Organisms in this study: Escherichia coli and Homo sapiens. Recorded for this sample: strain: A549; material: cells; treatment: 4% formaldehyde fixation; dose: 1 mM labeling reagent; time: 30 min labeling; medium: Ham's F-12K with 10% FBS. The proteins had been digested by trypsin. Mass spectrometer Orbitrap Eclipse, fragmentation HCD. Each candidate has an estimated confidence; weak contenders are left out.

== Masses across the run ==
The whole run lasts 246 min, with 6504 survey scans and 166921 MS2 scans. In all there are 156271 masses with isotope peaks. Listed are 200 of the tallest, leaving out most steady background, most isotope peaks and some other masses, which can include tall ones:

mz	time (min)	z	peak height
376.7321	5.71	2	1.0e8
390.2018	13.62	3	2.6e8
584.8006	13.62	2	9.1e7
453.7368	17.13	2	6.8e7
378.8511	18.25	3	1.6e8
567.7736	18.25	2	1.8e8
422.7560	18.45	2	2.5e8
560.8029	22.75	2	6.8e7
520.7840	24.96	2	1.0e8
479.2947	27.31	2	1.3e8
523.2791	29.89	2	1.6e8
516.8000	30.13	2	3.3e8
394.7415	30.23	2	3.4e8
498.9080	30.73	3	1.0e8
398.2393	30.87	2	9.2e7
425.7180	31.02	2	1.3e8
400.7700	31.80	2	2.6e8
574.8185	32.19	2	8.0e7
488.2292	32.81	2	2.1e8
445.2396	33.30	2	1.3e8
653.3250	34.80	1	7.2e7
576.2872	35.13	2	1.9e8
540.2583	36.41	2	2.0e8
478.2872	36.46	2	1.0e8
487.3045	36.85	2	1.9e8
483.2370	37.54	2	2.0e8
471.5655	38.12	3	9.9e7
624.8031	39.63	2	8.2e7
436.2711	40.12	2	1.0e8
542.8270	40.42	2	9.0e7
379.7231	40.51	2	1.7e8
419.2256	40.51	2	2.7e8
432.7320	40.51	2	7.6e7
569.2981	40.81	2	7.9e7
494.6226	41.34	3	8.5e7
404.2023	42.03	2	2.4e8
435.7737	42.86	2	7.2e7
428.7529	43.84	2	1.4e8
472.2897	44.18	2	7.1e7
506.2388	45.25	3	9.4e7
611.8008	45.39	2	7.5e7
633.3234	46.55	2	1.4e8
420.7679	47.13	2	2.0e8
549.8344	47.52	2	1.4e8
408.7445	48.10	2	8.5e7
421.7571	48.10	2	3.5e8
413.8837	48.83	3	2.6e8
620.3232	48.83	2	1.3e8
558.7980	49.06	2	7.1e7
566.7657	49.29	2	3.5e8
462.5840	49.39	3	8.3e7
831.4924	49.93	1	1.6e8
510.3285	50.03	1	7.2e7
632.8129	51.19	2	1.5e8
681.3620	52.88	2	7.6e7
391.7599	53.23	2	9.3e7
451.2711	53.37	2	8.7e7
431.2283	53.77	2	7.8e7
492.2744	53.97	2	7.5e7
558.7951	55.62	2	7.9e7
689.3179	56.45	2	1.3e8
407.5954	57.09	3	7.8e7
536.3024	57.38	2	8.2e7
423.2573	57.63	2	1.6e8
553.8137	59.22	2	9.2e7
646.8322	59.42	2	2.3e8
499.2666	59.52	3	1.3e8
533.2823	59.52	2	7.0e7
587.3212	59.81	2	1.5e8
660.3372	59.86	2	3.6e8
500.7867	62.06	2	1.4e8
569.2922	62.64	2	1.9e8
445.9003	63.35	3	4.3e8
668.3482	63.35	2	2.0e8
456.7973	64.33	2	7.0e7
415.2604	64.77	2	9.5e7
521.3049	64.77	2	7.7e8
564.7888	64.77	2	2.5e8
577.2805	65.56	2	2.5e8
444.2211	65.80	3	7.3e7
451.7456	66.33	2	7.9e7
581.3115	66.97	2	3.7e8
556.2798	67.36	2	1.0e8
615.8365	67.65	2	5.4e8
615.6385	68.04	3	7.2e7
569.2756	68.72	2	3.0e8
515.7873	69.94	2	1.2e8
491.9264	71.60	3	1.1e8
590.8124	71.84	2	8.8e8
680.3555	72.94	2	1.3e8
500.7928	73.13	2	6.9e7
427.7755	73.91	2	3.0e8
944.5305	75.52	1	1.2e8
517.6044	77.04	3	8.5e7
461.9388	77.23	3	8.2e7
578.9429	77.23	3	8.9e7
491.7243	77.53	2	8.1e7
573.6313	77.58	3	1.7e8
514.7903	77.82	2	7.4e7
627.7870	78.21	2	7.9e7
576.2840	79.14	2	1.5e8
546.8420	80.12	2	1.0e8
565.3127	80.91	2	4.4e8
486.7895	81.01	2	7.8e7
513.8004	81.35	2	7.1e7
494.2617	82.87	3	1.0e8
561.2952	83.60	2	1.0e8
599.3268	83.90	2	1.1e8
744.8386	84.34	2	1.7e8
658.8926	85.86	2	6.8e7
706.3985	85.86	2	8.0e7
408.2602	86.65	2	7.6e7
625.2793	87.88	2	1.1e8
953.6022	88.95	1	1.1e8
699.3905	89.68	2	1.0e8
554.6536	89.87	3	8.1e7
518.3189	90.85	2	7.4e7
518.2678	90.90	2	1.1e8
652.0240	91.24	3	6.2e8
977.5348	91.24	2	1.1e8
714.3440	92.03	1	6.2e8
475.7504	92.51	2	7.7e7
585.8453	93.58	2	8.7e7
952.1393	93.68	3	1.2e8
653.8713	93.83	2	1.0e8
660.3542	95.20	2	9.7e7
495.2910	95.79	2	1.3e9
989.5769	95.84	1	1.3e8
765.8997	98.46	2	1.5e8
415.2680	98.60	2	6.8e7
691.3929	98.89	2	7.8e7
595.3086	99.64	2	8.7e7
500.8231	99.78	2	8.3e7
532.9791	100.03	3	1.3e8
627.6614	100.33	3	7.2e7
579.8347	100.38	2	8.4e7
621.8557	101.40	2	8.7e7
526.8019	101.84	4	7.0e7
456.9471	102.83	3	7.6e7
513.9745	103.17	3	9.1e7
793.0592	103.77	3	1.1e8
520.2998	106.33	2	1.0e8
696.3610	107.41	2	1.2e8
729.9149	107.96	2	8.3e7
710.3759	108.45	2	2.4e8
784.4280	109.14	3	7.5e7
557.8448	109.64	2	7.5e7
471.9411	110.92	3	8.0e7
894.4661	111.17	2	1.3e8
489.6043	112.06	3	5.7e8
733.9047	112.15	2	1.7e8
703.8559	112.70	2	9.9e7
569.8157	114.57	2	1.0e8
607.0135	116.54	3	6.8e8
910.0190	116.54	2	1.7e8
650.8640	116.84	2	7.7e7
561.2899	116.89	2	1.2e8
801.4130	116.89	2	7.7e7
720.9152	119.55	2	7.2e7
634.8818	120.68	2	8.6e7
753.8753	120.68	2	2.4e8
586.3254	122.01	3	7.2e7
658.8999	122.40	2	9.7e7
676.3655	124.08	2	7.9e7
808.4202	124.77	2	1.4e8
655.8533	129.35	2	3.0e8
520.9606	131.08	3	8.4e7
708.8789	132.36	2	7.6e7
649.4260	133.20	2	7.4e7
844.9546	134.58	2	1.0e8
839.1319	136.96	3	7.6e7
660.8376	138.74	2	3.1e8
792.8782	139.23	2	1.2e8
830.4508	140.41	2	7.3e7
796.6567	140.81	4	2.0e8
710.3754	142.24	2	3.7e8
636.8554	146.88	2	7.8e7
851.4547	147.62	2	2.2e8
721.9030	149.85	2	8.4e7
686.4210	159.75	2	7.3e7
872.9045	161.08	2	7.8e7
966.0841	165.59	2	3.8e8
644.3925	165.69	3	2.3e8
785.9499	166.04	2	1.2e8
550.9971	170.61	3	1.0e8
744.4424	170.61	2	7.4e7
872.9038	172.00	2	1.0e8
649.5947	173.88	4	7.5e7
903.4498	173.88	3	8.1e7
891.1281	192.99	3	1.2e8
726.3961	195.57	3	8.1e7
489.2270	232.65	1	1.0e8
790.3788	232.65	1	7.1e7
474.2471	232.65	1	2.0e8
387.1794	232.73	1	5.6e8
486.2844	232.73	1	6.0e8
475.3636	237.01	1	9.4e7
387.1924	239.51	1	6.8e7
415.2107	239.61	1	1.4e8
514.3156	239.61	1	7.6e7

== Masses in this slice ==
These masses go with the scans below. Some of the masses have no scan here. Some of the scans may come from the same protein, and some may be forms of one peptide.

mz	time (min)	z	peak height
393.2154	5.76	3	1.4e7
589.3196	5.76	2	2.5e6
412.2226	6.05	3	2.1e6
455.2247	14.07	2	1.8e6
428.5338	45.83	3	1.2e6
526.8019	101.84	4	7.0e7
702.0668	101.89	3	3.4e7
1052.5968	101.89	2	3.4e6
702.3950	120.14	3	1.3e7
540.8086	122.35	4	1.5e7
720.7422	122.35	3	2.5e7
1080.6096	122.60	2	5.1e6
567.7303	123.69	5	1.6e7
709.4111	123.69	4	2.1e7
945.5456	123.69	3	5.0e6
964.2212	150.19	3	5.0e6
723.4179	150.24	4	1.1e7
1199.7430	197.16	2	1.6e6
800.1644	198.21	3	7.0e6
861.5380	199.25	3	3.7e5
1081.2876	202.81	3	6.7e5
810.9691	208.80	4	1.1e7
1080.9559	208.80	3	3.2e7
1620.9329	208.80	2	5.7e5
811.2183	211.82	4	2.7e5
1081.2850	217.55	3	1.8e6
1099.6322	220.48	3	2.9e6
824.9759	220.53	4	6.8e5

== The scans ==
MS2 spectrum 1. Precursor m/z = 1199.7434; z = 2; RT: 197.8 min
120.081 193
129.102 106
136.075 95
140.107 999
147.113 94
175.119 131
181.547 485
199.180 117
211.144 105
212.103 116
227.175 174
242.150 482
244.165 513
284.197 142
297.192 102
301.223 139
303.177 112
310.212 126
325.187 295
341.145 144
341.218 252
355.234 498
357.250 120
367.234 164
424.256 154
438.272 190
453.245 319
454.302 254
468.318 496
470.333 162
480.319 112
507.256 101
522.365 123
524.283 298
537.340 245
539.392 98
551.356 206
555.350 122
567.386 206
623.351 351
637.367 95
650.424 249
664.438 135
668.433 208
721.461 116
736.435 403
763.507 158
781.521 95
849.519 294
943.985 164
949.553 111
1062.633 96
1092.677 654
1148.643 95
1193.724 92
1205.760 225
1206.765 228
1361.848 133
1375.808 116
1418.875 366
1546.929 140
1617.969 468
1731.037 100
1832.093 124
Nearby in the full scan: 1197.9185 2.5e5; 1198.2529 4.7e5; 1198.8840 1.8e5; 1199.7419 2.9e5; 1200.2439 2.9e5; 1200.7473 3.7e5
Assignment: LLGK(prop)VTIAQGGVLPNIQAVLLPK, probability 90%
Labelled peaks: y1-H2O = 129.102, y1 = 147.113, a2 = 199.180, b2 = 227.175, y2 = 244.165, b3 = 284.197, int VLP = 310.212, int LPN = 325.187, int GK(prop)V = 341.218, int LGK(prop) = 355.234, y3 = 357.250, int GVLP = 367.234, int VLPN = 424.256, int LPNI = 438.272, int PNIQ = 453.245, int LGK(prop)V = 454.302, b4 = 468.318, y4 = 470.333, int PNIQA = 524.283, a5 = 539.392, b5 = 567.386, int PNIQAV = 623.351, b6-H2O = 650.424, b6 = 668.433, b7-H2O = 763.507, b7 = 781.521, y10 = 1092.677, b12 = 1193.724, y11 = 1205.760, y11 iso1 = 1206.765, y13 = 1361.848, y14 = 1418.875, y15 = 1546.929, y16 = 1617.969, y17 = 1731.037, y18 = 1832.093

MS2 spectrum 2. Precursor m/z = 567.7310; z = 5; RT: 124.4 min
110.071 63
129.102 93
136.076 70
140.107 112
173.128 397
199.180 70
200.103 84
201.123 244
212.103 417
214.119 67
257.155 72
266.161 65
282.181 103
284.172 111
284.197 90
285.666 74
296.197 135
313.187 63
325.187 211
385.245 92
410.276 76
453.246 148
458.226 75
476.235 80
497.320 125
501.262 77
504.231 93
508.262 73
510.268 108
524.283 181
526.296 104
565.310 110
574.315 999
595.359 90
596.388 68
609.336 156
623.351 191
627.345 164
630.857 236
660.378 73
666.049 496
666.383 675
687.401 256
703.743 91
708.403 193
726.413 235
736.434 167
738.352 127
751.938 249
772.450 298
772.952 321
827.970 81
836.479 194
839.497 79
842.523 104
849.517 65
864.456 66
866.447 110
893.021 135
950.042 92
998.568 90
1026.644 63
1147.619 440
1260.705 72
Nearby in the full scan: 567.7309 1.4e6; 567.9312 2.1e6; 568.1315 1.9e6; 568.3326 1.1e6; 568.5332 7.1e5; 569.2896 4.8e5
Assignment: VTIAQGGVLPNIQAVLLPK(prop)KTESHHK, probability 85%
Labelled peaks: imm. H = 110.071, y1-H2O = 129.102, a2 = 173.128, int AQ = 200.103, b2 = 201.123, int PN = 212.103, int GGV = 214.119, y2-H2O = 266.161, int PK(prop) = 282.181, y2 = 284.172, int AVL = 284.197, b3-H2O = 296.197, int IAQ = 313.187, int LPN = 325.187, b4 = 385.245, int PK(prop)K = 410.276, int PNIQ = 453.246, y4 = 508.262, int PNIQA = 524.283, y9-H2O²⁺ = 565.310, y9²⁺ = 574.315, b7-H2O = 609.336, int PNIQAV = 623.351, b7 = 627.345, y10²⁺ = 630.857, y17³⁺ = 666.049, y17³⁺ iso1 = 666.383, y11²⁺ = 687.401, y18³⁺ = 703.743, b8-H2O = 708.403, b8 = 726.413, y6 = 738.352, y13²⁺ = 772.450, y13²⁺ iso1 = 772.952, y14-NH3²⁺ = 827.970, y14²⁺ = 836.479, b9 = 839.497, y7 = 866.447, y15²⁺ = 893.021, y16²⁺ = 950.042, y17²⁺ = 998.568, y9 = 1147.619, y10 = 1260.705

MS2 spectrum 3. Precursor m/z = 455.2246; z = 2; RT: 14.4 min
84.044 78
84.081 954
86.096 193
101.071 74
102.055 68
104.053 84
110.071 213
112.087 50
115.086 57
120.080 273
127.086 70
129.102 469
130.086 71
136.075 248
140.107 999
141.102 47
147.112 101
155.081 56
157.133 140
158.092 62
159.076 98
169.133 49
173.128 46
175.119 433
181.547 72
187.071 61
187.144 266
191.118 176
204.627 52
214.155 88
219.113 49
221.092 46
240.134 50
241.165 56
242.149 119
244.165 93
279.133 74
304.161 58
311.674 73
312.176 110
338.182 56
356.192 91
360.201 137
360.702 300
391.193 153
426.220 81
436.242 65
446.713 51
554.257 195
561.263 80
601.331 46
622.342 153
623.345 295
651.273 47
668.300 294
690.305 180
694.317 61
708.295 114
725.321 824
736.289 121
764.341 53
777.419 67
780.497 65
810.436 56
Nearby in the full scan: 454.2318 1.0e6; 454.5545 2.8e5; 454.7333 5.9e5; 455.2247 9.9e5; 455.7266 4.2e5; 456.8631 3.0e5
Assignment: K(prop)GNYSER, probability 60% or (prop)-KGNYSER, probability 30%
The doubt is over which residue is modified.
Labelled peaks (top candidate): imm. E-H2O = 84.044, imm. E = 102.055, imm. R-NH3 = 112.087, imm. Y = 136.075, a1 = 157.133, y1-NH3 = 158.092, y1 = 175.119, a2 = 214.155, b2 = 242.149, y2 = 304.161, b3-H2O = 338.182, b3 = 356.192, y3 = 391.193, precursor-NH3²⁺ = 446.713, y4 = 554.257, y5-NH3 = 651.273, y5 = 668.300, y6-NH3 = 708.295, y6 = 725.321

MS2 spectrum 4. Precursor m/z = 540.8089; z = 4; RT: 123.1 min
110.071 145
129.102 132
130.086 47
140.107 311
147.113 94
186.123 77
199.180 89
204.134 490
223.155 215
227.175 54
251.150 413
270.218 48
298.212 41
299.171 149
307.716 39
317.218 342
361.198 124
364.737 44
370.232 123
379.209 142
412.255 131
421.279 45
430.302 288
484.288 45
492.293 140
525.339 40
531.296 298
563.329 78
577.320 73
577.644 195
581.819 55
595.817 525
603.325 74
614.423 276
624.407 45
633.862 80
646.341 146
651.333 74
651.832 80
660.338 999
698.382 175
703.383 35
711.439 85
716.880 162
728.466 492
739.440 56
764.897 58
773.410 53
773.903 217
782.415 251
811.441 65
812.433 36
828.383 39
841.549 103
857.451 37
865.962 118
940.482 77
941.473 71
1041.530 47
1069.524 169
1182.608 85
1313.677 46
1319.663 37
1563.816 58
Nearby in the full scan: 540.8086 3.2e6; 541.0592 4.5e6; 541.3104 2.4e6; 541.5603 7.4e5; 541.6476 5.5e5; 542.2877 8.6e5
Assignment: HLQLAIRNDEELNK(prop)LLGK, probability 90%
Labelled peaks: imm. H = 110.071, y1-H2O = 129.102, y1-NH3 = 130.086, y1 = 147.113, y2-H2O = 186.123, int LL-CO = 199.180, y2 = 204.134, a2 = 223.155, int LL = 227.175, b2 = 251.150, int K(prop)L-CO = 270.218, int K(prop)L = 298.212, int NK(prop) = 299.171, y5²⁺ = 307.716, y3 = 317.218, b3-H2O = 361.198, y6²⁺ = 364.737, b3 = 379.209, int LNK(prop) = 412.255, y7²⁺ = 421.279, y4 = 430.302, b4 = 492.293, int LNK(prop)L = 525.339, b9²⁺ = 531.296, b5 = 563.329, b14³⁺ = 577.644, b10²⁺ = 595.817, y5 = 614.423, b11-H2O²⁺ = 651.333, b11-NH3²⁺ = 651.832, b11²⁺ = 660.338, y6-NH3 = 711.439, b12²⁺ = 716.880, y6 = 728.466, b13-H2O²⁺ = 764.897, b13²⁺ = 773.903, y7 = 841.549, b14-NH3²⁺ = 857.451, b14²⁺ = 865.962, b11 = 1319.663

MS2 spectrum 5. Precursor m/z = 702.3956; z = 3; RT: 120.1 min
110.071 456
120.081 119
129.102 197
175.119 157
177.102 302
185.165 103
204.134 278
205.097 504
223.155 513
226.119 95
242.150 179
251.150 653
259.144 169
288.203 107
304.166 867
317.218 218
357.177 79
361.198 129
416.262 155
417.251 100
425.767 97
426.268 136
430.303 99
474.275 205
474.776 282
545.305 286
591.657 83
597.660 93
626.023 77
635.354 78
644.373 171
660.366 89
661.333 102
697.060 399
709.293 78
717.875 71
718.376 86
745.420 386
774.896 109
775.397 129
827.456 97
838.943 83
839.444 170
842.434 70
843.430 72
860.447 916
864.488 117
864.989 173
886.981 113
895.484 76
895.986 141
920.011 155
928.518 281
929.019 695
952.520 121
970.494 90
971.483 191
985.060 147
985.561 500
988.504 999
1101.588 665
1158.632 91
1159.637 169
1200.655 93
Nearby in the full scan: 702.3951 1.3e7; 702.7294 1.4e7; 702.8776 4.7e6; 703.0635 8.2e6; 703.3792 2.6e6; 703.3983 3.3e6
Assignment: HLQLAIRN(deam)DEELNKLLGK, probability 35%
Labelled peaks: imm. H = 110.071, y1-H2O = 129.102, y2 = 204.134, a2 = 223.155, b2 = 251.150, y3 = 317.218, b3-H2O = 361.198, y4 = 430.303, b8²⁺ = 474.275, y10 = 1158.632

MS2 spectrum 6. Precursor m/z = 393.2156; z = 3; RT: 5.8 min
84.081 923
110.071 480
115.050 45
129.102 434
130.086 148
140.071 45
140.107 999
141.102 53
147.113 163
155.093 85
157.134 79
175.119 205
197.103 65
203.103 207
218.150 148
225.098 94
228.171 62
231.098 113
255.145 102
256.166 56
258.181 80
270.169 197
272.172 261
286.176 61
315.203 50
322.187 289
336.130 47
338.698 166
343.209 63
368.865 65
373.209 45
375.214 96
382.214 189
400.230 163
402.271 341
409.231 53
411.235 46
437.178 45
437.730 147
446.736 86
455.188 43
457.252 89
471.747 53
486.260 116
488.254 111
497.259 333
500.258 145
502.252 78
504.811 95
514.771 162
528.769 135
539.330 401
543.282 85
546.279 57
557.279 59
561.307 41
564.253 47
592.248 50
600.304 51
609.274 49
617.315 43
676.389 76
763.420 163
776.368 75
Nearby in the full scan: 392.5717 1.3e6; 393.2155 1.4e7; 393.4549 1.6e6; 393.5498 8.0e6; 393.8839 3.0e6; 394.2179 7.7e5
Assignment: K(prop)TESHHK(prop)AK, probability 85% or (prop)-KTESHHK(prop)AK, probability 5%
The doubt is over which residue is modified.
Labelled peaks (top candidate): imm. K-NH3 = 84.081, imm. H = 110.071, y1-H2O = 129.102, y1-NH3 = 130.086, y1 = 147.113, a1 = 157.134, y2 = 218.150, y6³⁺ = 255.145, a2 = 258.181, y4²⁺ = 270.169, b2 = 286.176, y5²⁺ = 338.698, y6-H2O²⁺ = 373.209, y6²⁺ = 382.214, y3 = 402.271, y7-H2O²⁺ = 437.730, y7²⁺ = 446.736, int TESH = 455.188, b7-H2O²⁺ = 471.747, y8-H2O²⁺ = 488.254, y8²⁺ = 497.259, b4 = 502.252, y4 = 539.330, int SHHK(prop) = 546.279, y5 = 676.389, y6 = 763.420, b6 = 776.368

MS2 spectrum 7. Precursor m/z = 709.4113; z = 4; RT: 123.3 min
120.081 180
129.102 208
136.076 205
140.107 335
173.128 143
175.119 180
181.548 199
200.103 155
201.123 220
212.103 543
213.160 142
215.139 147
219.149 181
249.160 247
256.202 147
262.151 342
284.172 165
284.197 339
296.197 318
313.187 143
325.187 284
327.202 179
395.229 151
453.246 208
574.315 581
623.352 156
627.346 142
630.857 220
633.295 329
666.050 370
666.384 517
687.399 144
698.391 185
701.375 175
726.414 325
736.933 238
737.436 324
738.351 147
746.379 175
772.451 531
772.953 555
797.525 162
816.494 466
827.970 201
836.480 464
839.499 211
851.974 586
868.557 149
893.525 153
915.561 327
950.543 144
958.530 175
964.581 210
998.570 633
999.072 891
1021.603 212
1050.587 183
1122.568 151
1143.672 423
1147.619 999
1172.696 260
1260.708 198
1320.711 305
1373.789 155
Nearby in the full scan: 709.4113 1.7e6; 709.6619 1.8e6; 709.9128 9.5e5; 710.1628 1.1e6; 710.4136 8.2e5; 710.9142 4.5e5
The same neutral mass as scan 2, in a different charge state. Recurring here: that scan's y9²⁺, y10, y10²⁺, y11²⁺, y13²⁺, y14²⁺, y17²⁺ and y17³⁺.
Assignment: VTIAQGGVLPNIQAVLLPK(prop)KTESHHK, probability 60% or VTIAQGGVLPNIQAVLLPKK(prop)TESHHK, probability 30%
The doubt is over which residue is modified.
Labelled peaks (top candidate): y1-H2O = 129.102, a2 = 173.128, b2 = 201.123, y2 = 284.172, int AVL = 284.197, b3-H2O = 296.197, int IAQ = 313.187, int LPN = 325.187, int GGVL = 327.202, int PNIQ = 453.246, y9²⁺ = 574.315, int PNIQAV = 623.352, b7 = 627.346, y10²⁺ = 630.857, y17³⁺ = 666.050, y17³⁺ iso1 = 666.384, y11²⁺ = 687.399, b8 = 726.414, y12²⁺ = 736.933, y12²⁺ iso1 = 737.436, y6 = 738.351, y13²⁺ = 772.451, y13²⁺ iso1 = 772.953, y14-NH3²⁺ = 827.970, y14²⁺ = 836.480, b9 = 839.499, y17²⁺ = 998.570, y17²⁺ iso1 = 999.072, b11 = 1050.587, y9 = 1147.619, y10 = 1260.708, y11 = 1373.789

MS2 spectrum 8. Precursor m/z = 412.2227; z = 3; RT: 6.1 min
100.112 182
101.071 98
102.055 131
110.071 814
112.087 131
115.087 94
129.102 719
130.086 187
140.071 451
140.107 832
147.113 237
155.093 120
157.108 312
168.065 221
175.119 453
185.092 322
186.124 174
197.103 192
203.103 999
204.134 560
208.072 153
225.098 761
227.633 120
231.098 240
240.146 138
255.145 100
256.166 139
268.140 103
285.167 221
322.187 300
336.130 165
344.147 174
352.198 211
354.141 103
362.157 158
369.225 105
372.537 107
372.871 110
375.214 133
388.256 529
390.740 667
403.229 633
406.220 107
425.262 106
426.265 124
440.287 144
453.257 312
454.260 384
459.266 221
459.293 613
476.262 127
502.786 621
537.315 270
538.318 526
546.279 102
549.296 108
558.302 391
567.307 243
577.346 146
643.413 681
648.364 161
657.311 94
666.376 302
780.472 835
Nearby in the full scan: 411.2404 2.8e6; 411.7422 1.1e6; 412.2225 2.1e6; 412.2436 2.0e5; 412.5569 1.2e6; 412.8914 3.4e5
Assignment: TESHHK(prop)AK(prop)GK, probability 90%
Labelled peaks: imm. E = 102.055, imm. H = 110.071, y1-H2O = 129.102, y1-NH3 = 130.086, y1 = 147.113, y2-H2O = 186.124, int SH-CO = 197.103, a2 = 203.103, y2 = 204.134, int SH = 225.098, b2 = 231.098, int K(prop)A = 256.166, int HK(prop) = 322.187, int ESH-H2O = 336.130, int SHH-H2O = 344.147, int ESH = 354.141, int SHH = 362.157, y3 = 388.256, y6²⁺ = 390.740, precursor-H2O³⁺ = 406.220, int K(prop)AK(prop) = 440.287, y7²⁺ = 459.266, y4 = 459.293, y8²⁺ = 502.786, int SHHK(prop) = 546.279, y9-H2O²⁺ = 558.302, y9²⁺ = 567.307, int HK(prop)AK(prop) = 577.346, y5 = 643.413, y6 = 780.472

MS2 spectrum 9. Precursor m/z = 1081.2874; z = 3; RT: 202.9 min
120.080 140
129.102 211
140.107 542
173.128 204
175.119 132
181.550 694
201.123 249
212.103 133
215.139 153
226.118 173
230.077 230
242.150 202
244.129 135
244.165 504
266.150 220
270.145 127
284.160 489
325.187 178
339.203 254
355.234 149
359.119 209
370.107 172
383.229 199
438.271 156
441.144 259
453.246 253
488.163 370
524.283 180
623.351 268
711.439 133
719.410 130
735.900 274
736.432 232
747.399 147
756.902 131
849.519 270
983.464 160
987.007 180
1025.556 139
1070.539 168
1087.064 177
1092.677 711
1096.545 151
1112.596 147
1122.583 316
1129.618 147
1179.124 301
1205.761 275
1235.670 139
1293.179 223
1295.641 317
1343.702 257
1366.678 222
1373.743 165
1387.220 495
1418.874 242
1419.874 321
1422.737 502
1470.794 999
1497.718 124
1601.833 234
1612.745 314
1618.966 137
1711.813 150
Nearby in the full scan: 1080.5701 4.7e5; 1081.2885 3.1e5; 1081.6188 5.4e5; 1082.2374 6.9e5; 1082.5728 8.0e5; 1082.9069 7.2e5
Assignment: NDEELNK(cam)LLGKVTIAQGGVLPNIQAVLLPK, probability 20% or NDEELNKLLGK(cam)VTIAQGGVLPNIQAVLLPK, probability 15%
The doubt is over which residue is modified.
Labelled peaks (top candidate): y1-H2O = 129.102, b2 = 230.077, y2 = 244.165, b3 = 359.119, b4 = 488.163, b13-H2O²⁺ = 747.399, y10 = 1092.677, y11 = 1205.761, y14 = 1418.874, y14 iso1 = 1419.874

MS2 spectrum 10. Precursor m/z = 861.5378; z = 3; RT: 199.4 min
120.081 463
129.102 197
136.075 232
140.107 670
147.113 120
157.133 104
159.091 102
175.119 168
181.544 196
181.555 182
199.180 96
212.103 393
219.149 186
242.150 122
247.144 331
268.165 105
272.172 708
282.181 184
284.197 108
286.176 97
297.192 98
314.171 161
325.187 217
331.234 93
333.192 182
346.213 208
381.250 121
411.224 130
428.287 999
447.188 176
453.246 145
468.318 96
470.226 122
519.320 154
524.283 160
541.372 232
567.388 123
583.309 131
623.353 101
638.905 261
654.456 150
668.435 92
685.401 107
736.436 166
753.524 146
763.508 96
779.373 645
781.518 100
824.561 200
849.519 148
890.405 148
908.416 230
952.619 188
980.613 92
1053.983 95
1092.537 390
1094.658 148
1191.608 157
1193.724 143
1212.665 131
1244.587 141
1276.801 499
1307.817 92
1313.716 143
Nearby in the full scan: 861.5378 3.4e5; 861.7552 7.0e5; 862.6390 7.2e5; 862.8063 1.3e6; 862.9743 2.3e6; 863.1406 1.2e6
Compared with scan 1, the neutral mass is about 184.12 Da heavier. Shared peaks include that scan's b3, b4, b5, b6, b7, b12 and y1. Moved by the same mass: scan 1's y2 to 428.287 (y3 here), y3 to 541.372 (y4 here), y4 to 654.456 (y5 here), y10 to 1276.801 (y11 here).
Assignment: LLGK(prop)VTIAQGGVLPNIQAVLLPK(prop)K, probability 90%
Labelled peaks: y1-H2O = 129.102, y1 = 147.113, a2 = 199.180, int TIA-H2O = 268.165, b3 = 284.197, int TIA = 286.176, int LPN = 325.187, y2 = 331.234, y3 = 428.287, int PNIQ = 453.246, b4 = 468.318, b10²⁺ = 519.320, int PNIQA = 524.283, y4 = 541.372, b5 = 567.388, int PNIQAV = 623.353, y11²⁺ = 638.905, y5 = 654.456, b6 = 668.435, y6 = 753.524, b7-H2O = 763.508, b7 = 781.518, y7 = 824.561, y8 = 952.619, b9 = 980.613, b11 = 1094.658, b12 = 1193.724, y11 = 1276.801

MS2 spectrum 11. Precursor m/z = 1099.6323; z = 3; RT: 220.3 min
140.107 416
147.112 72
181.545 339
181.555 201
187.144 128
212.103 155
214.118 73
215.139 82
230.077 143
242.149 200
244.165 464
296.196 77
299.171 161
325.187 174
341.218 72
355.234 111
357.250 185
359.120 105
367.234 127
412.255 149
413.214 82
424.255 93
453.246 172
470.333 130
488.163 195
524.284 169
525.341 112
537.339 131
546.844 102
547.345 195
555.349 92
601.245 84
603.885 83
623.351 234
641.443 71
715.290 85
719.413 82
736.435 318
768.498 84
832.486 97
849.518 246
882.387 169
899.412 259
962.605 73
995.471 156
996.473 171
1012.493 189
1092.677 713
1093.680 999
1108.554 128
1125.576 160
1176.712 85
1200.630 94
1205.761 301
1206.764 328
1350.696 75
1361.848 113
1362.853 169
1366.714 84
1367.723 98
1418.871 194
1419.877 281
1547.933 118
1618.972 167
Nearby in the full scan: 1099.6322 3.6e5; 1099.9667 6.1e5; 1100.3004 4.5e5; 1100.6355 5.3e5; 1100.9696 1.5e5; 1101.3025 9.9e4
Against scan 1, this peptide measures about 898.40 Da heavier. Shared peaks include that scan's y1, y2, y3, y4, y10, y11, y13 and y14. Shifted by that mass: that scan's b2 to 1125.576 (b9 here), b4 to 1366.714 (b11 here).
Assignment: NDEELNK(prop)LLGK(prop)VTIAQGGVLPNIQAVLLPK, probability 90%
Labelled peaks: y1 = 147.112, int GGV = 214.118, b2 = 230.077, y2 = 244.165, int QAV = 299.171, int LPN = 325.187, int GK(prop)V = 341.218, int LGK(prop) = 355.234, y3 = 357.250, b3 = 359.120, int GVLP = 367.234, int LNK(prop) = 412.255, int VLPN = 424.255, int PNIQ = 453.246, y4 = 470.333, b4 = 488.163, int PNIQA = 524.284, int LNK(prop)L = 525.341, y10²⁺ = 546.844, b5 = 601.245, int PNIQAV = 623.351, b6 = 715.290, y7 = 768.498, b7-NH3 = 882.387, b7 = 899.412, b8-NH3 = 995.471, b8-NH3 iso1 = 996.473, b8 = 1012.493, y10 = 1092.677, b9-NH3 = 1108.554, b9 = 1125.576, y11 = 1205.761, y11 iso1 = 1206.764, y13 = 1361.848, y13 iso1 = 1362.853, b11 = 1366.714, b11 iso1 = 1367.723, y14 = 1418.871, y14 iso1 = 1419.877

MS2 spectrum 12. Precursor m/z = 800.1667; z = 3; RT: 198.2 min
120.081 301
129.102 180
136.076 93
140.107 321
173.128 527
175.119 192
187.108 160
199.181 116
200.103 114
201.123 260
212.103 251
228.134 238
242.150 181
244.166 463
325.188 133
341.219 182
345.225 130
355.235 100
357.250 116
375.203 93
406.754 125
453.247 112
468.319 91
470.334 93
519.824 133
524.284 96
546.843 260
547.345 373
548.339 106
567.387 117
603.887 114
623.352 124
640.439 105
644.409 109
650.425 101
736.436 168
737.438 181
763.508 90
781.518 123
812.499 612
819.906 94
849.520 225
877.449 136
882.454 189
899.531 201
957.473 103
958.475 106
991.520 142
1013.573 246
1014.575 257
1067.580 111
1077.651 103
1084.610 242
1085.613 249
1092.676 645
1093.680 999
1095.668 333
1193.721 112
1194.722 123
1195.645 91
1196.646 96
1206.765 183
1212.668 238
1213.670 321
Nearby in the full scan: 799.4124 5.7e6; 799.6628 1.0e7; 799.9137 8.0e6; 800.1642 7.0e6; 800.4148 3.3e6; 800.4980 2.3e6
Assignment: LLGK(prop)VTIAQGGVLPNIQAVLLPK, probability 40%
Labelled peaks: y1-H2O = 129.102, a2 = 199.181, y2 = 244.166, int LPN = 325.188, int GK(prop)V = 341.219, int LGK(prop) = 355.235, y3 = 357.250, int PNIQ = 453.247, b4 = 468.319, y4 = 470.334, int PNIQA = 524.284, y10²⁺ = 546.843, b5 = 567.387, int PNIQAV = 623.352, y6 = 640.439, y12-NH3²⁺ = 644.409, b6-H2O = 650.425, b7-H2O = 763.508, b7 = 781.518, y10 = 1092.676, b12 = 1193.721, b12 iso1 = 1194.722

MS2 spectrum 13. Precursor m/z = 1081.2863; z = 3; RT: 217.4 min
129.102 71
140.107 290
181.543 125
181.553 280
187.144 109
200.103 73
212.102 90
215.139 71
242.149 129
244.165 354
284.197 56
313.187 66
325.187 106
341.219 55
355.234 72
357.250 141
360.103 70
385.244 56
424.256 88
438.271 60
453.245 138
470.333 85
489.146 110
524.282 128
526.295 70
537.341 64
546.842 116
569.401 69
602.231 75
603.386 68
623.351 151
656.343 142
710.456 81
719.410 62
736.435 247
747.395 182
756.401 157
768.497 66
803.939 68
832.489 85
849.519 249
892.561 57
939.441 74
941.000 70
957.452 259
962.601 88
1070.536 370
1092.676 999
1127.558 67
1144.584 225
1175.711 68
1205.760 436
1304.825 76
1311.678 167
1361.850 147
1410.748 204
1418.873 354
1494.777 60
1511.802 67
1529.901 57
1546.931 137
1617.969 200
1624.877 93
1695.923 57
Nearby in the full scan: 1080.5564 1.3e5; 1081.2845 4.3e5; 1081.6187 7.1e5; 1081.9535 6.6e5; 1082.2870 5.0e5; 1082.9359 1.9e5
Compared with scan 11, the neutral mass is about 55.04 Da lighter. The peaks in common include scan 11's y3, y4, y7, y10, y10²⁺, y11, y13 and y14. Shifted by that mass: scan 11's b11 to 1311.678.
Assignment: NDEELNKLLGK(cam)VTIAQGGVLPNIQAVLLPK, probability 60% or NDEELNK(cam)LLGKVTIAQGGVLPNIQAVLLPK, probability 5%
The doubt is over which residue is modified.
Labelled peaks (top candidate): y1-H2O = 129.102, int TI-CO = 187.144, int AQ = 200.103, int PN = 212.102, int TI = 215.139, int IQ = 242.149, y2 = 244.165, int LLG = 284.197, int IAQ = 313.187, int LPN = 325.187, y3 = 357.250, int VTIA = 385.244, int VLPN = 424.256, int LPNI = 438.271, int PNIQ = 453.245, y4 = 470.333, int PNIQA = 524.282, y10²⁺ = 546.842, y5 = 569.401, y11²⁺ = 603.386, int PNIQAV = 623.351, b11²⁺ = 656.343, b13-H2O²⁺ = 747.395, b13²⁺ = 756.401, y7 = 768.497, b14-H2O²⁺ = 803.939, b8-NH3 = 939.441, b17²⁺ = 941.000, y10 = 1092.676, y11 = 1205.760, y12 = 1304.825, b11 = 1311.678, y13 = 1361.850, b12 = 1410.748, y14 = 1418.873, b13-NH3 = 1494.777, b13 = 1511.802, y15-NH3 = 1529.901, y15 = 1546.931, y16 = 1617.969, b14 = 1624.877, b15 = 1695.923

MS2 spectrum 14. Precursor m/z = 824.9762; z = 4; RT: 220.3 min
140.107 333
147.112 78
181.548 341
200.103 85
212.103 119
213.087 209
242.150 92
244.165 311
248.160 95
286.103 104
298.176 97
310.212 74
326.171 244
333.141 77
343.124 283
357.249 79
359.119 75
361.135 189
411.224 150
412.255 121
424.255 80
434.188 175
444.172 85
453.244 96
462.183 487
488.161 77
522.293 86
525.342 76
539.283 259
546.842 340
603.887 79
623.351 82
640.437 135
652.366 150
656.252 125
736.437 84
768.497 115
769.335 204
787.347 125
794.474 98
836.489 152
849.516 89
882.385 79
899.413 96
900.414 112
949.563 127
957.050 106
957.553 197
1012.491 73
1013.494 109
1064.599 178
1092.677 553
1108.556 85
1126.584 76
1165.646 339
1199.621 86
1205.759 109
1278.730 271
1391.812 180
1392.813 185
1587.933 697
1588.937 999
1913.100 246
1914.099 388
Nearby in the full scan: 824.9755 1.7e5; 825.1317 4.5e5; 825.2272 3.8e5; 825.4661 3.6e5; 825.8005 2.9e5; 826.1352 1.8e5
Assignment: NDEELNK(prop)LLGK(prop)VTIAQGGVLPNIQAVLLPK, probability 40%
Labelled peaks: y1 = 147.112, y2 = 244.165, y3 = 357.249, b3 = 359.119, b4 = 488.161, y10²⁺ = 546.842, y6 = 640.437, y7 = 768.497, b7-NH3 = 882.385, b7 = 899.413, b8 = 1012.491, y10 = 1092.677, b9-NH3 = 1108.556, y11 = 1205.759

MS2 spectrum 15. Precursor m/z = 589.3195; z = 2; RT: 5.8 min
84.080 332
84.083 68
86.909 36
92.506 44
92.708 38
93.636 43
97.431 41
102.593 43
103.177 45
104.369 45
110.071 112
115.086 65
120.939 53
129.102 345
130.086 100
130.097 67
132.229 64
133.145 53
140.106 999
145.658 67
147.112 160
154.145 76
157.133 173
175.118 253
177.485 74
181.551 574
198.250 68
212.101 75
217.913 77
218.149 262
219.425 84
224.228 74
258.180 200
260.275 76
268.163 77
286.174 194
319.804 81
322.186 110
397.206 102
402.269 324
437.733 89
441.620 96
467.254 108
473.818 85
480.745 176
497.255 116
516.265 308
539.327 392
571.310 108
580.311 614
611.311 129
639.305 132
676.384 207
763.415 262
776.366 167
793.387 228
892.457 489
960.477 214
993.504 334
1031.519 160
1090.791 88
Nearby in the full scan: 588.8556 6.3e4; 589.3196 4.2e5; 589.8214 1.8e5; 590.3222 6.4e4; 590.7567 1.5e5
Same neutral mass as scan 6, in a different charge state and at about the same time. Shared peaks include scan 6's b6, y1, y2, y3, y4, y5, y6 and y8²⁺.
Assignment: K(prop)TESHHK(prop)AK, probability 75% or (prop)-KTESHHK(prop)AK, probability 15%
The doubt is over which residue is modified.
Labelled peaks (top candidate): imm. K-NH3 = 84.080, imm. H = 110.071, y1-H2O = 129.102, y1-NH3 = 130.086, y1 = 147.112, a1 = 157.133, y2 = 218.149, a2 = 258.180, b2-H2O = 268.163, b2 = 286.174, int HK(prop) = 322.186, b3-H2O = 397.206, y3 = 402.269, b7²⁺ = 480.745, y8²⁺ = 497.255, b8²⁺ = 516.265, y4 = 539.327, precursor-H2O²⁺ = 580.311, a5 = 611.311, b5 = 639.305, y5 = 676.384, y6 = 763.415, b6 = 776.366, y7 = 892.457, b7 = 960.477, y8 = 993.504, b8 = 1031.519

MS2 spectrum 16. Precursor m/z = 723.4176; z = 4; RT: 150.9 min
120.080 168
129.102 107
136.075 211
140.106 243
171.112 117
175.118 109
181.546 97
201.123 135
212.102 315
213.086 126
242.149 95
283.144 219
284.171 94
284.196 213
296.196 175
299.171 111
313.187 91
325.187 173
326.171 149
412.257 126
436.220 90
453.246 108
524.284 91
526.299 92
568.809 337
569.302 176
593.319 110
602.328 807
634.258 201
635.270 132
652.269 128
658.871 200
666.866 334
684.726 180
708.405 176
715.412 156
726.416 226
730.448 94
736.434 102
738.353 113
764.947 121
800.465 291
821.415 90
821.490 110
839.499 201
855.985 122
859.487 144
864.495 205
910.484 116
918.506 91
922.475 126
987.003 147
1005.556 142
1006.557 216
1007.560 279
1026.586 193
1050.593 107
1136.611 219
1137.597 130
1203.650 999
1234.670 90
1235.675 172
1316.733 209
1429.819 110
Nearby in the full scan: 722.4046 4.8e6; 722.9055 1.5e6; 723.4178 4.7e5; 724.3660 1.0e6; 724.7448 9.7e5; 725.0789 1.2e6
Against scan 2, this peptide measures about 56.02 Da heavier. The peaks in common include that scan's b2, b8, b9, y2 and y6. Shifted by that mass, divided by the ion's charge: scan 2's y7 to 922.475, y9 to 1203.650, y9²⁺ to 602.328, y10 to 1316.733, y10²⁺ to 658.871.
Assignment: VTIAQGGVLPNIQAVLLPK(prop)K(prop)TESHHK, probability 90%
Labelled peaks: y1-H2O = 129.102, int AV = 171.112, b2 = 201.123, int PN = 212.102, int IQ = 242.149, y2 = 284.171, int AVL = 284.196, b3-H2O = 296.196, int QAV = 299.171, int IAQ = 313.187, int LPN = 325.187, int IQAV = 412.257, int PNIQ = 453.246, int PNIQA = 524.284, y9-H2O²⁺ = 593.319, y9²⁺ = 602.328, y10²⁺ = 658.871, y17³⁺ = 684.726, b8-H2O = 708.405, y11²⁺ = 715.412, b8 = 726.416, y6 = 738.353, y12²⁺ = 764.947, y13²⁺ = 800.465, b9-H2O = 821.490, b9 = 839.499, y14-NH3²⁺ = 855.985, y14²⁺ = 864.495, y7 = 922.475, y17²⁺ = 1026.586, b11 = 1050.593, y9 = 1203.650, y10 = 1316.733, y11 = 1429.819

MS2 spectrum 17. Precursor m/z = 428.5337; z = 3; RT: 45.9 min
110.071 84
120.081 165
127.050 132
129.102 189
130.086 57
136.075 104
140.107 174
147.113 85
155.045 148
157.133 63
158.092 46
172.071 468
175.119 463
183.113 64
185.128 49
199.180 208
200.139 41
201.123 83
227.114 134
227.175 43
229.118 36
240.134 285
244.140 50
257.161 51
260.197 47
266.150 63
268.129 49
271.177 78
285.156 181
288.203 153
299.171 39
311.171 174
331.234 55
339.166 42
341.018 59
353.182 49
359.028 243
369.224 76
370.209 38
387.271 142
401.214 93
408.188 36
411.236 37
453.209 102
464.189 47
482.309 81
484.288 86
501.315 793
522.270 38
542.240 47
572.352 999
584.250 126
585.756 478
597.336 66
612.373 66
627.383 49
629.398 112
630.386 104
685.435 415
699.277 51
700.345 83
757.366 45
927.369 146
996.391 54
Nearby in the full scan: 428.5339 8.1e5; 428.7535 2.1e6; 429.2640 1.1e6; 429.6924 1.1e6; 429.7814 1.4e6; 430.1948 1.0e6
Assignment: ISRPMDMYDR, probability 99%
Labelled peaks: imm. Y = 136.075, y1-NH3 = 158.092, y1 = 175.119, b2-H2O = 183.113, b2 = 201.123, y3 = 453.209, y7²⁺ = 464.189, y8²⁺ = 542.240, y4 = 584.250, y9²⁺ = 585.756, y5 = 699.277, b6 = 700.345, y7 = 927.369

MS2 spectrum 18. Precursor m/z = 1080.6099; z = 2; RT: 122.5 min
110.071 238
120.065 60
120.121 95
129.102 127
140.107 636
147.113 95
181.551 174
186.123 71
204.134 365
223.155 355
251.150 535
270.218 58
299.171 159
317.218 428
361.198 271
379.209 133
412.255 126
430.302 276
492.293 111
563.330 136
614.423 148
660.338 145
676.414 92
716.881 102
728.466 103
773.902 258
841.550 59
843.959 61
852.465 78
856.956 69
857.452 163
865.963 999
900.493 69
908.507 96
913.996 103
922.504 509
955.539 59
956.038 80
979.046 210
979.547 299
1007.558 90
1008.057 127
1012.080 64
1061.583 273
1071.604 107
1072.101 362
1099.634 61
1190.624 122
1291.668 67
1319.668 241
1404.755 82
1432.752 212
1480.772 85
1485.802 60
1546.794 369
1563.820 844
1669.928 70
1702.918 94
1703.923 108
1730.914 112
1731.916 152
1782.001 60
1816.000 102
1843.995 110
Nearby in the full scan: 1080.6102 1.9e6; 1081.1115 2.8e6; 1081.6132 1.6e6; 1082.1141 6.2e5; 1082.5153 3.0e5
Same neutral mass as scan 4, in a different charge state. Recurring here: scan 4's b14²⁺, y1, y2, y3, y4, y5, y6 and y7.
Assignment: HLQLAIRNDEELNK(prop)LLGK, probability 90%
Labelled peaks: imm. H = 110.071, y1-H2O = 129.102, y1 = 147.113, y2-H2O = 186.123, y2 = 204.134, a2 = 223.155, b2 = 251.150, int NK(prop) = 299.171, y3 = 317.218, b3-H2O = 361.198, b3 = 379.209, int LNK(prop) = 412.255, y4 = 430.302, b4 = 492.293, b5 = 563.330, y5 = 614.423, b11²⁺ = 660.338, b6 = 676.414, b12²⁺ = 716.881, y6 = 728.466, b13²⁺ = 773.902, y7 = 841.550, b14-H2O²⁺ = 856.956, b14-NH3²⁺ = 857.452, b14²⁺ = 865.963, b15-NH3²⁺ = 913.996, b15²⁺ = 922.504, y16²⁺ = 955.539, y16²⁺ iso1 = 956.038, b16²⁺ = 979.046, b16²⁺ iso1 = 979.547, b17²⁺ = 1007.558, b17²⁺ iso1 = 1008.057, y17²⁺ = 1012.080, b9 = 1061.583, precursor-H2O²⁺ = 1071.604, precursor-NH3²⁺ = 1072.101, y9 = 1099.634, b10 = 1190.624, a11 = 1291.668, b11 = 1319.668, a12 = 1404.755, b12 = 1432.752, b13 = 1546.794, a14 = 1702.918, a14 iso1 = 1703.923, b14 = 1730.914, b14 iso1 = 1731.916, y15 = 1782.001, a15 = 1816.000, b15 = 1843.995

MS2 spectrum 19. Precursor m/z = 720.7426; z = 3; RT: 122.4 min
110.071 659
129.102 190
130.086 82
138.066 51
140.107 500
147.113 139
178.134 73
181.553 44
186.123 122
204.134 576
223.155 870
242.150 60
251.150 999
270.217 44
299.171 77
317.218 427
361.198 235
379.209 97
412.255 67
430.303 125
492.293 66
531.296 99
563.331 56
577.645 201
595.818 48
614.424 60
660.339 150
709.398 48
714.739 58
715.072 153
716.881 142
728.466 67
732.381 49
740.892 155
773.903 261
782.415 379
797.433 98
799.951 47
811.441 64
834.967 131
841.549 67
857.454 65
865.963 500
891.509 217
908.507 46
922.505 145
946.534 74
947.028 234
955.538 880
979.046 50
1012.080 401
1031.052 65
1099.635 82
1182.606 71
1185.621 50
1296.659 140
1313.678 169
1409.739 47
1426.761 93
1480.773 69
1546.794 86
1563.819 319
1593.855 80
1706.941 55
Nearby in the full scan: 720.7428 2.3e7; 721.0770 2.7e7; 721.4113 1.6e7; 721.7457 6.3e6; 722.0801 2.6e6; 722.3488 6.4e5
Same neutral mass as scan 4, at another charge. Shared peaks include scan 4's b14²⁺, y1, y2, y3, y4, y5, y6 and y7.
Assignment: HLQLAIRNDEELNK(prop)LLGK, probability 90%
Labelled peaks: imm. H = 110.071, y1-H2O = 129.102, y1-NH3 = 130.086, y1 = 147.113, y2-H2O = 186.123, y2 = 204.134, a2 = 223.155, int LQ = 242.150, b2 = 251.150, int NK(prop) = 299.171, y3 = 317.218, b3-H2O = 361.198, b3 = 379.209, int LNK(prop) = 412.255, y4 = 430.303, b4 = 492.293, b9²⁺ = 531.296, b5 = 563.331, b10²⁺ = 595.818, y5 = 614.424, b11²⁺ = 660.339, precursor-H2O³⁺ = 714.739, precursor-NH3³⁺ = 715.072, b12²⁺ = 716.881, y6 = 728.466, b13²⁺ = 773.903, y14²⁺ = 834.967, y7 = 841.549, b14-NH3²⁺ = 857.454, b14²⁺ = 865.963, y15²⁺ = 891.509, b15²⁺ = 922.505, y16-H2O²⁺ = 946.534, y16-NH3²⁺ = 947.028, y16²⁺ = 955.538, b16²⁺ = 979.046, y17²⁺ = 1012.080, y9 = 1099.635, b13 = 1546.794

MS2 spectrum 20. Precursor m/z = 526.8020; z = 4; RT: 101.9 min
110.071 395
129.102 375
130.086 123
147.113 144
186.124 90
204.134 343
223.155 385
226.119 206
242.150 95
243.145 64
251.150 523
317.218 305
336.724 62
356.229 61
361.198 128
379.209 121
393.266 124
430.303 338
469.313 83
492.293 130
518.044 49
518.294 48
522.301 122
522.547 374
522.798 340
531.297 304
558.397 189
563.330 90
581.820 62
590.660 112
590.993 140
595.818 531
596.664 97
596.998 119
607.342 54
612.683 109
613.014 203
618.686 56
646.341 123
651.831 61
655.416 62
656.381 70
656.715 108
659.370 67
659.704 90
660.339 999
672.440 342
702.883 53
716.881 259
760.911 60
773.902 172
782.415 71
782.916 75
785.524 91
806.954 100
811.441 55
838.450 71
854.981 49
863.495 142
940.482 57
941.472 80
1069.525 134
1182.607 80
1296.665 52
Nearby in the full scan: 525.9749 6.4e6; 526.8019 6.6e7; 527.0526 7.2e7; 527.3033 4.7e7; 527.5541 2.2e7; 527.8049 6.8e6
Compared with scan 18, the neutral mass is about 56.03 Da lighter. Shared peaks include that scan's b5, b11²⁺, b12²⁺, b13²⁺, y1, y2, y3 and y4. Moved by the same mass: scan 18's y5 to 558.397, y6 to 672.440, y7 to 785.524.
Assignment: HLQLAIRNDEELNKLLGK, probability 99%
Labelled peaks: imm. H = 110.071, y1-H2O = 129.102, y1-NH3 = 130.086, y1 = 147.113, y2-H2O = 186.124, y2 = 204.134, a2 = 223.155, int LQ = 242.150, int NK = 243.145, b2 = 251.150, y3 = 317.218, y6²⁺ = 336.724, int LNK = 356.229, b3-H2O = 361.198, b3 = 379.209, y7²⁺ = 393.266, y4 = 430.303, int LNKL = 469.313, b4 = 492.293, precursor-NH3⁴⁺ = 522.547, precursor-NH3⁴⁺ iso1 = 522.798, b9²⁺ = 531.297, y5 = 558.397, b5 = 563.330, b10²⁺ = 595.818, b15³⁺ = 596.664, b15³⁺ iso1 = 596.998, y16³⁺ = 618.686, b11-NH3²⁺ = 651.831, y6-NH3 = 655.416, y17³⁺ = 656.381, y17³⁺ iso1 = 656.715, b11²⁺ = 660.339, y6 = 672.440, b12²⁺ = 716.881, b13²⁺ = 773.902, y7 = 785.524, y14²⁺ = 806.954, y15-NH3²⁺ = 854.981, y15²⁺ = 863.495

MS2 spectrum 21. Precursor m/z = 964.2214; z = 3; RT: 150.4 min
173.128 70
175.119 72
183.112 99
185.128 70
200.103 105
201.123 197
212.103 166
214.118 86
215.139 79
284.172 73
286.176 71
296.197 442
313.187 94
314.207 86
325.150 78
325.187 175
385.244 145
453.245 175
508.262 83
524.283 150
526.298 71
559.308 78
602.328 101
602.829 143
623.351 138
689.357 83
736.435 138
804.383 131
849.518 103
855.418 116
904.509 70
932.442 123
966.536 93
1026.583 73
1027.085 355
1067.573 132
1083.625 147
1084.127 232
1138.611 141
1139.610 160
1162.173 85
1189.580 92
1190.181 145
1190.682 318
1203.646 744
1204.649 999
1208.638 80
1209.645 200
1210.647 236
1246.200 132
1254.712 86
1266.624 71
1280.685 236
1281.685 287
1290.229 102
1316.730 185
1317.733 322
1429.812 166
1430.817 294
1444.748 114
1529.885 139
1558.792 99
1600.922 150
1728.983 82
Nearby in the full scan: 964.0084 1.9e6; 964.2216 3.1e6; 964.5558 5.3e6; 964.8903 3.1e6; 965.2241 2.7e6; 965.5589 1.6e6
Assignment: VTIAQGGVLPNIQAVLLPK(prop)K(prop)TESHHK, probability 35%
Labelled peaks: a2 = 173.128, b2-H2O = 183.112, b2 = 201.123, int GGV = 214.118, y2 = 284.172, int TIA = 286.176, b3-H2O = 296.197, int IAQ = 313.187, b3 = 314.207, int LPN = 325.187, b4 = 385.244, int PNIQ = 453.245, y4 = 508.262, int PNIQA = 524.283, y9²⁺ = 602.328, y9²⁺ iso1 = 602.829, int PNIQAV = 623.351, y17²⁺ = 1026.583, y9 = 1203.646, y9 iso1 = 1204.649, y10 = 1316.730, y11 = 1429.812

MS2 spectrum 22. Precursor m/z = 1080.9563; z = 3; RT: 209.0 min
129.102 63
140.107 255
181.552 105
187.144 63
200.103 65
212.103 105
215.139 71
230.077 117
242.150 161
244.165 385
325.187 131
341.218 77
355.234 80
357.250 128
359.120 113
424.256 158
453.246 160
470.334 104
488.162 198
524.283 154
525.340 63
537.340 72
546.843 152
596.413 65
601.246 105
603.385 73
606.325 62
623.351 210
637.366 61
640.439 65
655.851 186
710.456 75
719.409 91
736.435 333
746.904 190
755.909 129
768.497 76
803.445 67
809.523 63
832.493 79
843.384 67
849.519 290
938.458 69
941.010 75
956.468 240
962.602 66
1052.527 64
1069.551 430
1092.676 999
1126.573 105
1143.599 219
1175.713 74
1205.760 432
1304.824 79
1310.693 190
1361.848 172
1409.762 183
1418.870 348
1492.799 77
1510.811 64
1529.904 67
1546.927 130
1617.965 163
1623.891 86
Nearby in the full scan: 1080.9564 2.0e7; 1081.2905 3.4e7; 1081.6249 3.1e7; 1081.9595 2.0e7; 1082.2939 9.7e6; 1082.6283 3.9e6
Against scan 11, this peptide measures about 56.03 Da lighter. Recurring here: scan 11's y3, y4, y7, y10, y10²⁺, y11, y13 and y14. Moved by the same mass: scan 11's b7 to 843.384, b8 to 956.468, b9 to 1069.551, b11 to 1310.693.
Assignment: NDEELNKLLGK(prop)VTIAQGGVLPNIQAVLLPK, probability 90%
Labelled peaks: y1-H2O = 129.102, int TI-CO = 187.144, int AQ = 200.103, int PN = 212.103, int TI = 215.139, b2 = 230.077, int GK(prop) = 242.150, y2 = 244.165, int LPN = 325.187, int GK(prop)V = 341.218, int LGK(prop) = 355.234, y3 = 357.250, b3 = 359.120, int VLPN = 424.256, int PNIQ = 453.246, y4 = 470.334, b4 = 488.162, int PNIQA = 524.283, y10²⁺ = 546.843, b5 = 601.246, y11²⁺ = 603.385, int PNIQAV = 623.351, y6 = 640.439, b11²⁺ = 655.851, b13-H2O²⁺ = 746.904, b13²⁺ = 755.909, y7 = 768.497, b14-H2O²⁺ = 803.445, b7 = 843.384, b8-H2O = 938.458, b8 = 956.468, b9-NH3 = 1052.527, b9 = 1069.551, y10 = 1092.676, b10 = 1126.573, y11 = 1205.760, y12 = 1304.824, b11 = 1310.693, y13 = 1361.848, b12 = 1409.762, y14 = 1418.870, b13-H2O = 1492.799, b13 = 1510.811, y15-NH3 = 1529.904, y15 = 1546.927, y16 = 1617.965, b14 = 1623.891

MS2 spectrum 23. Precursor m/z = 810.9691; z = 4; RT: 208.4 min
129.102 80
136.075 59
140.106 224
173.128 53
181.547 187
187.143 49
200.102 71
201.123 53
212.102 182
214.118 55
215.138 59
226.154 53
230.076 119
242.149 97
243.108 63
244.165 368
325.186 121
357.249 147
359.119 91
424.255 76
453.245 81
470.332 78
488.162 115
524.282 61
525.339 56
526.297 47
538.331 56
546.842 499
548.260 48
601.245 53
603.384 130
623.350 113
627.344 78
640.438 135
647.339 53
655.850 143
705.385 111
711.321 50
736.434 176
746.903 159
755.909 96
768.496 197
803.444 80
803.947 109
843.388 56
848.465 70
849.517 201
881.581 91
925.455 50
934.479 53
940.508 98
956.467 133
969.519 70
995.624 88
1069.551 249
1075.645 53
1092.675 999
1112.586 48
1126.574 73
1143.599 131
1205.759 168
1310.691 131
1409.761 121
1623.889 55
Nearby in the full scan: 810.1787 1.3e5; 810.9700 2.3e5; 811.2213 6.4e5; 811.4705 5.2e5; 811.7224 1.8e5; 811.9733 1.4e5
The same neutral mass as scan 22, in a different charge state. The peaks in common include that scan's y3, y4, y6, y7, y10, y10²⁺, y11 and y11²⁺.
Assignment: NDEELNKLLGK(prop)VTIAQGGVLPNIQAVLLPK, probability 90%
Labelled peaks: y1-H2O = 129.102, int VT-CO = 173.128, int TI-CO = 187.143, int AQ = 200.102, int VT = 201.123, int PN = 212.102, int GGV = 214.118, int TI = 215.138, y2-H2O = 226.154, b2 = 230.076, int GK(prop) = 242.149, int QGG = 243.108, y2 = 244.165, int LPN = 325.186, y3 = 357.249, b3 = 359.119, int VLPN = 424.255, int PNIQ = 453.245, y4 = 470.332, b4 = 488.162, int PNIQA = 524.282, y10-NH3²⁺ = 538.331, y10²⁺ = 546.842, b5 = 601.245, y11²⁺ = 603.384, int PNIQAV = 623.350, b17³⁺ = 627.344, y6 = 640.438, b11-NH3²⁺ = 647.339, b11²⁺ = 655.850, b12²⁺ = 705.385, b13-H2O²⁺ = 746.903, b13²⁺ = 755.909, y7 = 768.496, b14-H2O²⁺ = 803.444, b14-H2O²⁺ iso1 = 803.947, b7 = 843.388, y8 = 881.581, b17²⁺ = 940.508, b8 = 956.467, y9 = 995.624, b9 = 1069.551, y10-NH3 = 1075.645, y10 = 1092.675, b10 = 1126.574, y11 = 1205.759, b11 = 1310.691, b12 = 1409.761, b14 = 1623.889

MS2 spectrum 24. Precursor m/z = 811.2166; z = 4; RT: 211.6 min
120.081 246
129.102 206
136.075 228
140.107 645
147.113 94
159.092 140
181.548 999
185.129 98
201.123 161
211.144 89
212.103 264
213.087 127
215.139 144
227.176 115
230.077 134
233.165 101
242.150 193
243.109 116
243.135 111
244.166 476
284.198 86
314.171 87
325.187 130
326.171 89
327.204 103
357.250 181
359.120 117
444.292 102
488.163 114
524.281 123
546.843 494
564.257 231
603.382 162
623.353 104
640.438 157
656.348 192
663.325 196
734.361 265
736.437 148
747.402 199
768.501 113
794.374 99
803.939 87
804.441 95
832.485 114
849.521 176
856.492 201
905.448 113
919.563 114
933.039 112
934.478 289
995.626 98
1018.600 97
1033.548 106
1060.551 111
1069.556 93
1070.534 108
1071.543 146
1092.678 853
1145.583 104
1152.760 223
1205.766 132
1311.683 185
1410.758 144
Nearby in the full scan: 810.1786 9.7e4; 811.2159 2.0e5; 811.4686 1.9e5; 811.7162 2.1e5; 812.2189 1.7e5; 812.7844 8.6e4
Assignment: NDEELNKLLGK(cam)VTIAQGGVLPNIQAVLLPK, probability 35%
Labelled peaks: y1-H2O = 129.102, y1 = 147.113, b2 = 230.077, int QGG = 243.109, y2 = 244.166, int LLG = 284.198, int LPN = 325.187, int GGVL = 327.204, y3 = 357.250, b3 = 359.120, b4 = 488.163, int PNIQA = 524.281, y10²⁺ = 546.843, y11²⁺ = 603.382, int PNIQAV = 623.353, y6 = 640.438, b11²⁺ = 656.348, b13-H2O²⁺ = 747.402, y7 = 768.501, b14-H2O²⁺ = 803.939, b14-NH3²⁺ = 804.441, y9 = 995.626, b9 = 1069.556, y10 = 1092.678, y11 = 1205.766, b11 = 1311.683, b12 = 1410.758

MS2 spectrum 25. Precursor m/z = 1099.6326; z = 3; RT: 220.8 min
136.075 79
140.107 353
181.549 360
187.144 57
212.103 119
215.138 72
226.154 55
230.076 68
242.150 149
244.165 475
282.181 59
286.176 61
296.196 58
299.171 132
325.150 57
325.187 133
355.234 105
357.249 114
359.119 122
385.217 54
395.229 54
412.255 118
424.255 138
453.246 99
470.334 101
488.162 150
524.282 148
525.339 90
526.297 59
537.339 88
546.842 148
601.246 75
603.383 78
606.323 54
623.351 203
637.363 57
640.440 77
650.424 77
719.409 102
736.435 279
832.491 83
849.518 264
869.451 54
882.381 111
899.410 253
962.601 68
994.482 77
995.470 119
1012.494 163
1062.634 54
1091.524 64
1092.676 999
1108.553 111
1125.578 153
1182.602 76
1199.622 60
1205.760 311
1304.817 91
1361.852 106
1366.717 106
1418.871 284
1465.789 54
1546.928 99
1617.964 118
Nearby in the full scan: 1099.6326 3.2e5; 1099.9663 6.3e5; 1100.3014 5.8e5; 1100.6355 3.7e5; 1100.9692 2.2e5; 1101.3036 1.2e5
Same precursor as scan 11. Recurring here: scan 11's y2, y3, y4, y10, y10²⁺, y11, y13 and y14.
Assignment: NDEELNK(prop)LLGK(prop)VTIAQGGVLPNIQAVLLPK, probability 80%
Labelled peaks: int TI-CO = 187.144, int PN = 212.103, int TI = 215.138, y2-H2O = 226.154, b2 = 230.076, int GK(prop) = 242.150, y2 = 244.165, int TIA = 286.176, int NK(prop) = 299.171, int LPN = 325.187, int LGK(prop) = 355.234, y3 = 357.249, b3 = 359.119, int LNK(prop) = 412.255, int VLPN = 424.255, int PNIQ = 453.246, y4 = 470.334, b4 = 488.162, int PNIQA = 524.282, int LNK(prop)L = 525.339, y10²⁺ = 546.842, b5 = 601.246, y11²⁺ = 603.383, int PNIQAV = 623.351, y6 = 640.440, b7-NH3 = 882.381, b7 = 899.410, b8-H2O = 994.482, b8-NH3 = 995.470, b8 = 1012.494, y10 = 1092.676, b9-NH3 = 1108.553, b9 = 1125.578, b10 = 1182.602, y11 = 1205.760, y12 = 1304.817, y13 = 1361.852, b11 = 1366.717, y14 = 1418.871, b12 = 1465.789, y15 = 1546.928, y16 = 1617.964

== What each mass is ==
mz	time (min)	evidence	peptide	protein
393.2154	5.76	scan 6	K(prop)TESHHK(prop)AK (site uncertain)	H2AC7 (or a close relative)
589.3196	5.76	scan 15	K(prop)TESHHK(prop)AK (site uncertain)	H2AC7 (or a close relative)
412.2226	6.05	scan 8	TESHHK(prop)AK(prop)GK	H2AC7 (or a close relative)
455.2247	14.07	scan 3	K(prop)GNYSER (site uncertain)	H2AC7 (or a close relative)
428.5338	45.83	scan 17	ISRPMDMYDR	YLPM1
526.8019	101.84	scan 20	HLQLAIRNDEELNKLLGK	H2AC7 (or a close relative)
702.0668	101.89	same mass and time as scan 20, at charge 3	HLQLAIRNDEELNKLLGK	H2AC7 (or a close relative)
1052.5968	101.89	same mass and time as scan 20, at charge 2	HLQLAIRNDEELNKLLGK	H2AC7 (or a close relative)
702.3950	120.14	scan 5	HLQLAIRN(deam)DEELNKLLGK (only a guess)	H2AC7 (or a close relative), if the peptide is right
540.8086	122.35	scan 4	HLQLAIRNDEELNK(prop)LLGK	H2AC7 (or a close relative)
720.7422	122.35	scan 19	HLQLAIRNDEELNK(prop)LLGK	H2AC7 (or a close relative)
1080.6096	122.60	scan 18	HLQLAIRNDEELNK(prop)LLGK	H2AC7 (or a close relative)
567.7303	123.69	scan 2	VTIAQGGVLPNIQAVLLPK(prop)KTESHHK	H2AC7 (or a close relative)
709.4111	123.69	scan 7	VTIAQGGVLPNIQAVLLPK(prop)KTESHHK (site uncertain)	H2AC7 (or a close relative)
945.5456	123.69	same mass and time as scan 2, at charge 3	VTIAQGGVLPNIQAVLLPK(prop)KTESHHK	H2AC7 (or a close relative)
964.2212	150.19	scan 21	VTIAQGGVLPNIQAVLLPK(prop)K(prop)TESHHK (only a guess)	H2AC7 (or a close relative), if the peptide is right
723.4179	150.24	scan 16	VTIAQGGVLPNIQAVLLPK(prop)K(prop)TESHHK	H2AC7 (or a close relative)
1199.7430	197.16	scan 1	LLGK(prop)VTIAQGGVLPNIQAVLLPK	H2AC7 (or a close relative)
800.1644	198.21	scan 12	LLGK(prop)VTIAQGGVLPNIQAVLLPK (only a guess)	H2AC7 (or a close relative), if the peptide is right
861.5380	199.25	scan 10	LLGK(prop)VTIAQGGVLPNIQAVLLPK(prop)K	H2AC7 (or a close relative)
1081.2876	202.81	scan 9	NDEELNK(cam)LLGKVTIAQGGVLPNIQAVLLPK (only a guess)	H2AC7 (or a close relative), if the peptide is right
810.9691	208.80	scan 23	NDEELNKLLGK(prop)VTIAQGGVLPNIQAVLLPK	H2AC7 (or a close relative)
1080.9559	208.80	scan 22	NDEELNKLLGK(prop)VTIAQGGVLPNIQAVLLPK	H2AC7 (or a close relative)
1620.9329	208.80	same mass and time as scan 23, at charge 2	NDEELNKLLGK(prop)VTIAQGGVLPNIQAVLLPK	H2AC7 (or a close relative)
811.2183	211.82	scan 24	NDEELNKLLGK(cam)VTIAQGGVLPNIQAVLLPK (only a guess)	H2AC7 (or a close relative), if the peptide is right
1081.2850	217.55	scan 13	NDEELNKLLGK(cam)VTIAQGGVLPNIQAVLLPK (uncertain)	H2AC7 (or a close relative), if the peptide is right
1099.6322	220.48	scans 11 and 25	NDEELNK(prop)LLGK(prop)VTIAQGGVLPNIQAVLLPK	H2AC7 (or a close relative)
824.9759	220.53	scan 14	NDEELNK(prop)LLGK(prop)VTIAQGGVLPNIQAVLLPK (only a guess)	H2AC7 (or a close relative), if the peptide is right

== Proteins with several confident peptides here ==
- Scans 1, 2, 3, 4, 6, 7, 8, 10, 11, 15, 16, 18, 19, 20, 22 and 23: 8 peptides of Histone H2A type 1-D (H2AC7, P20671). These scans cover residues 37-43 and 83-130 of its 130 residues. Each could also come from a close relative. Scans 5, 9, 12, 13, 14, 21, 24 and 25 may belong here too.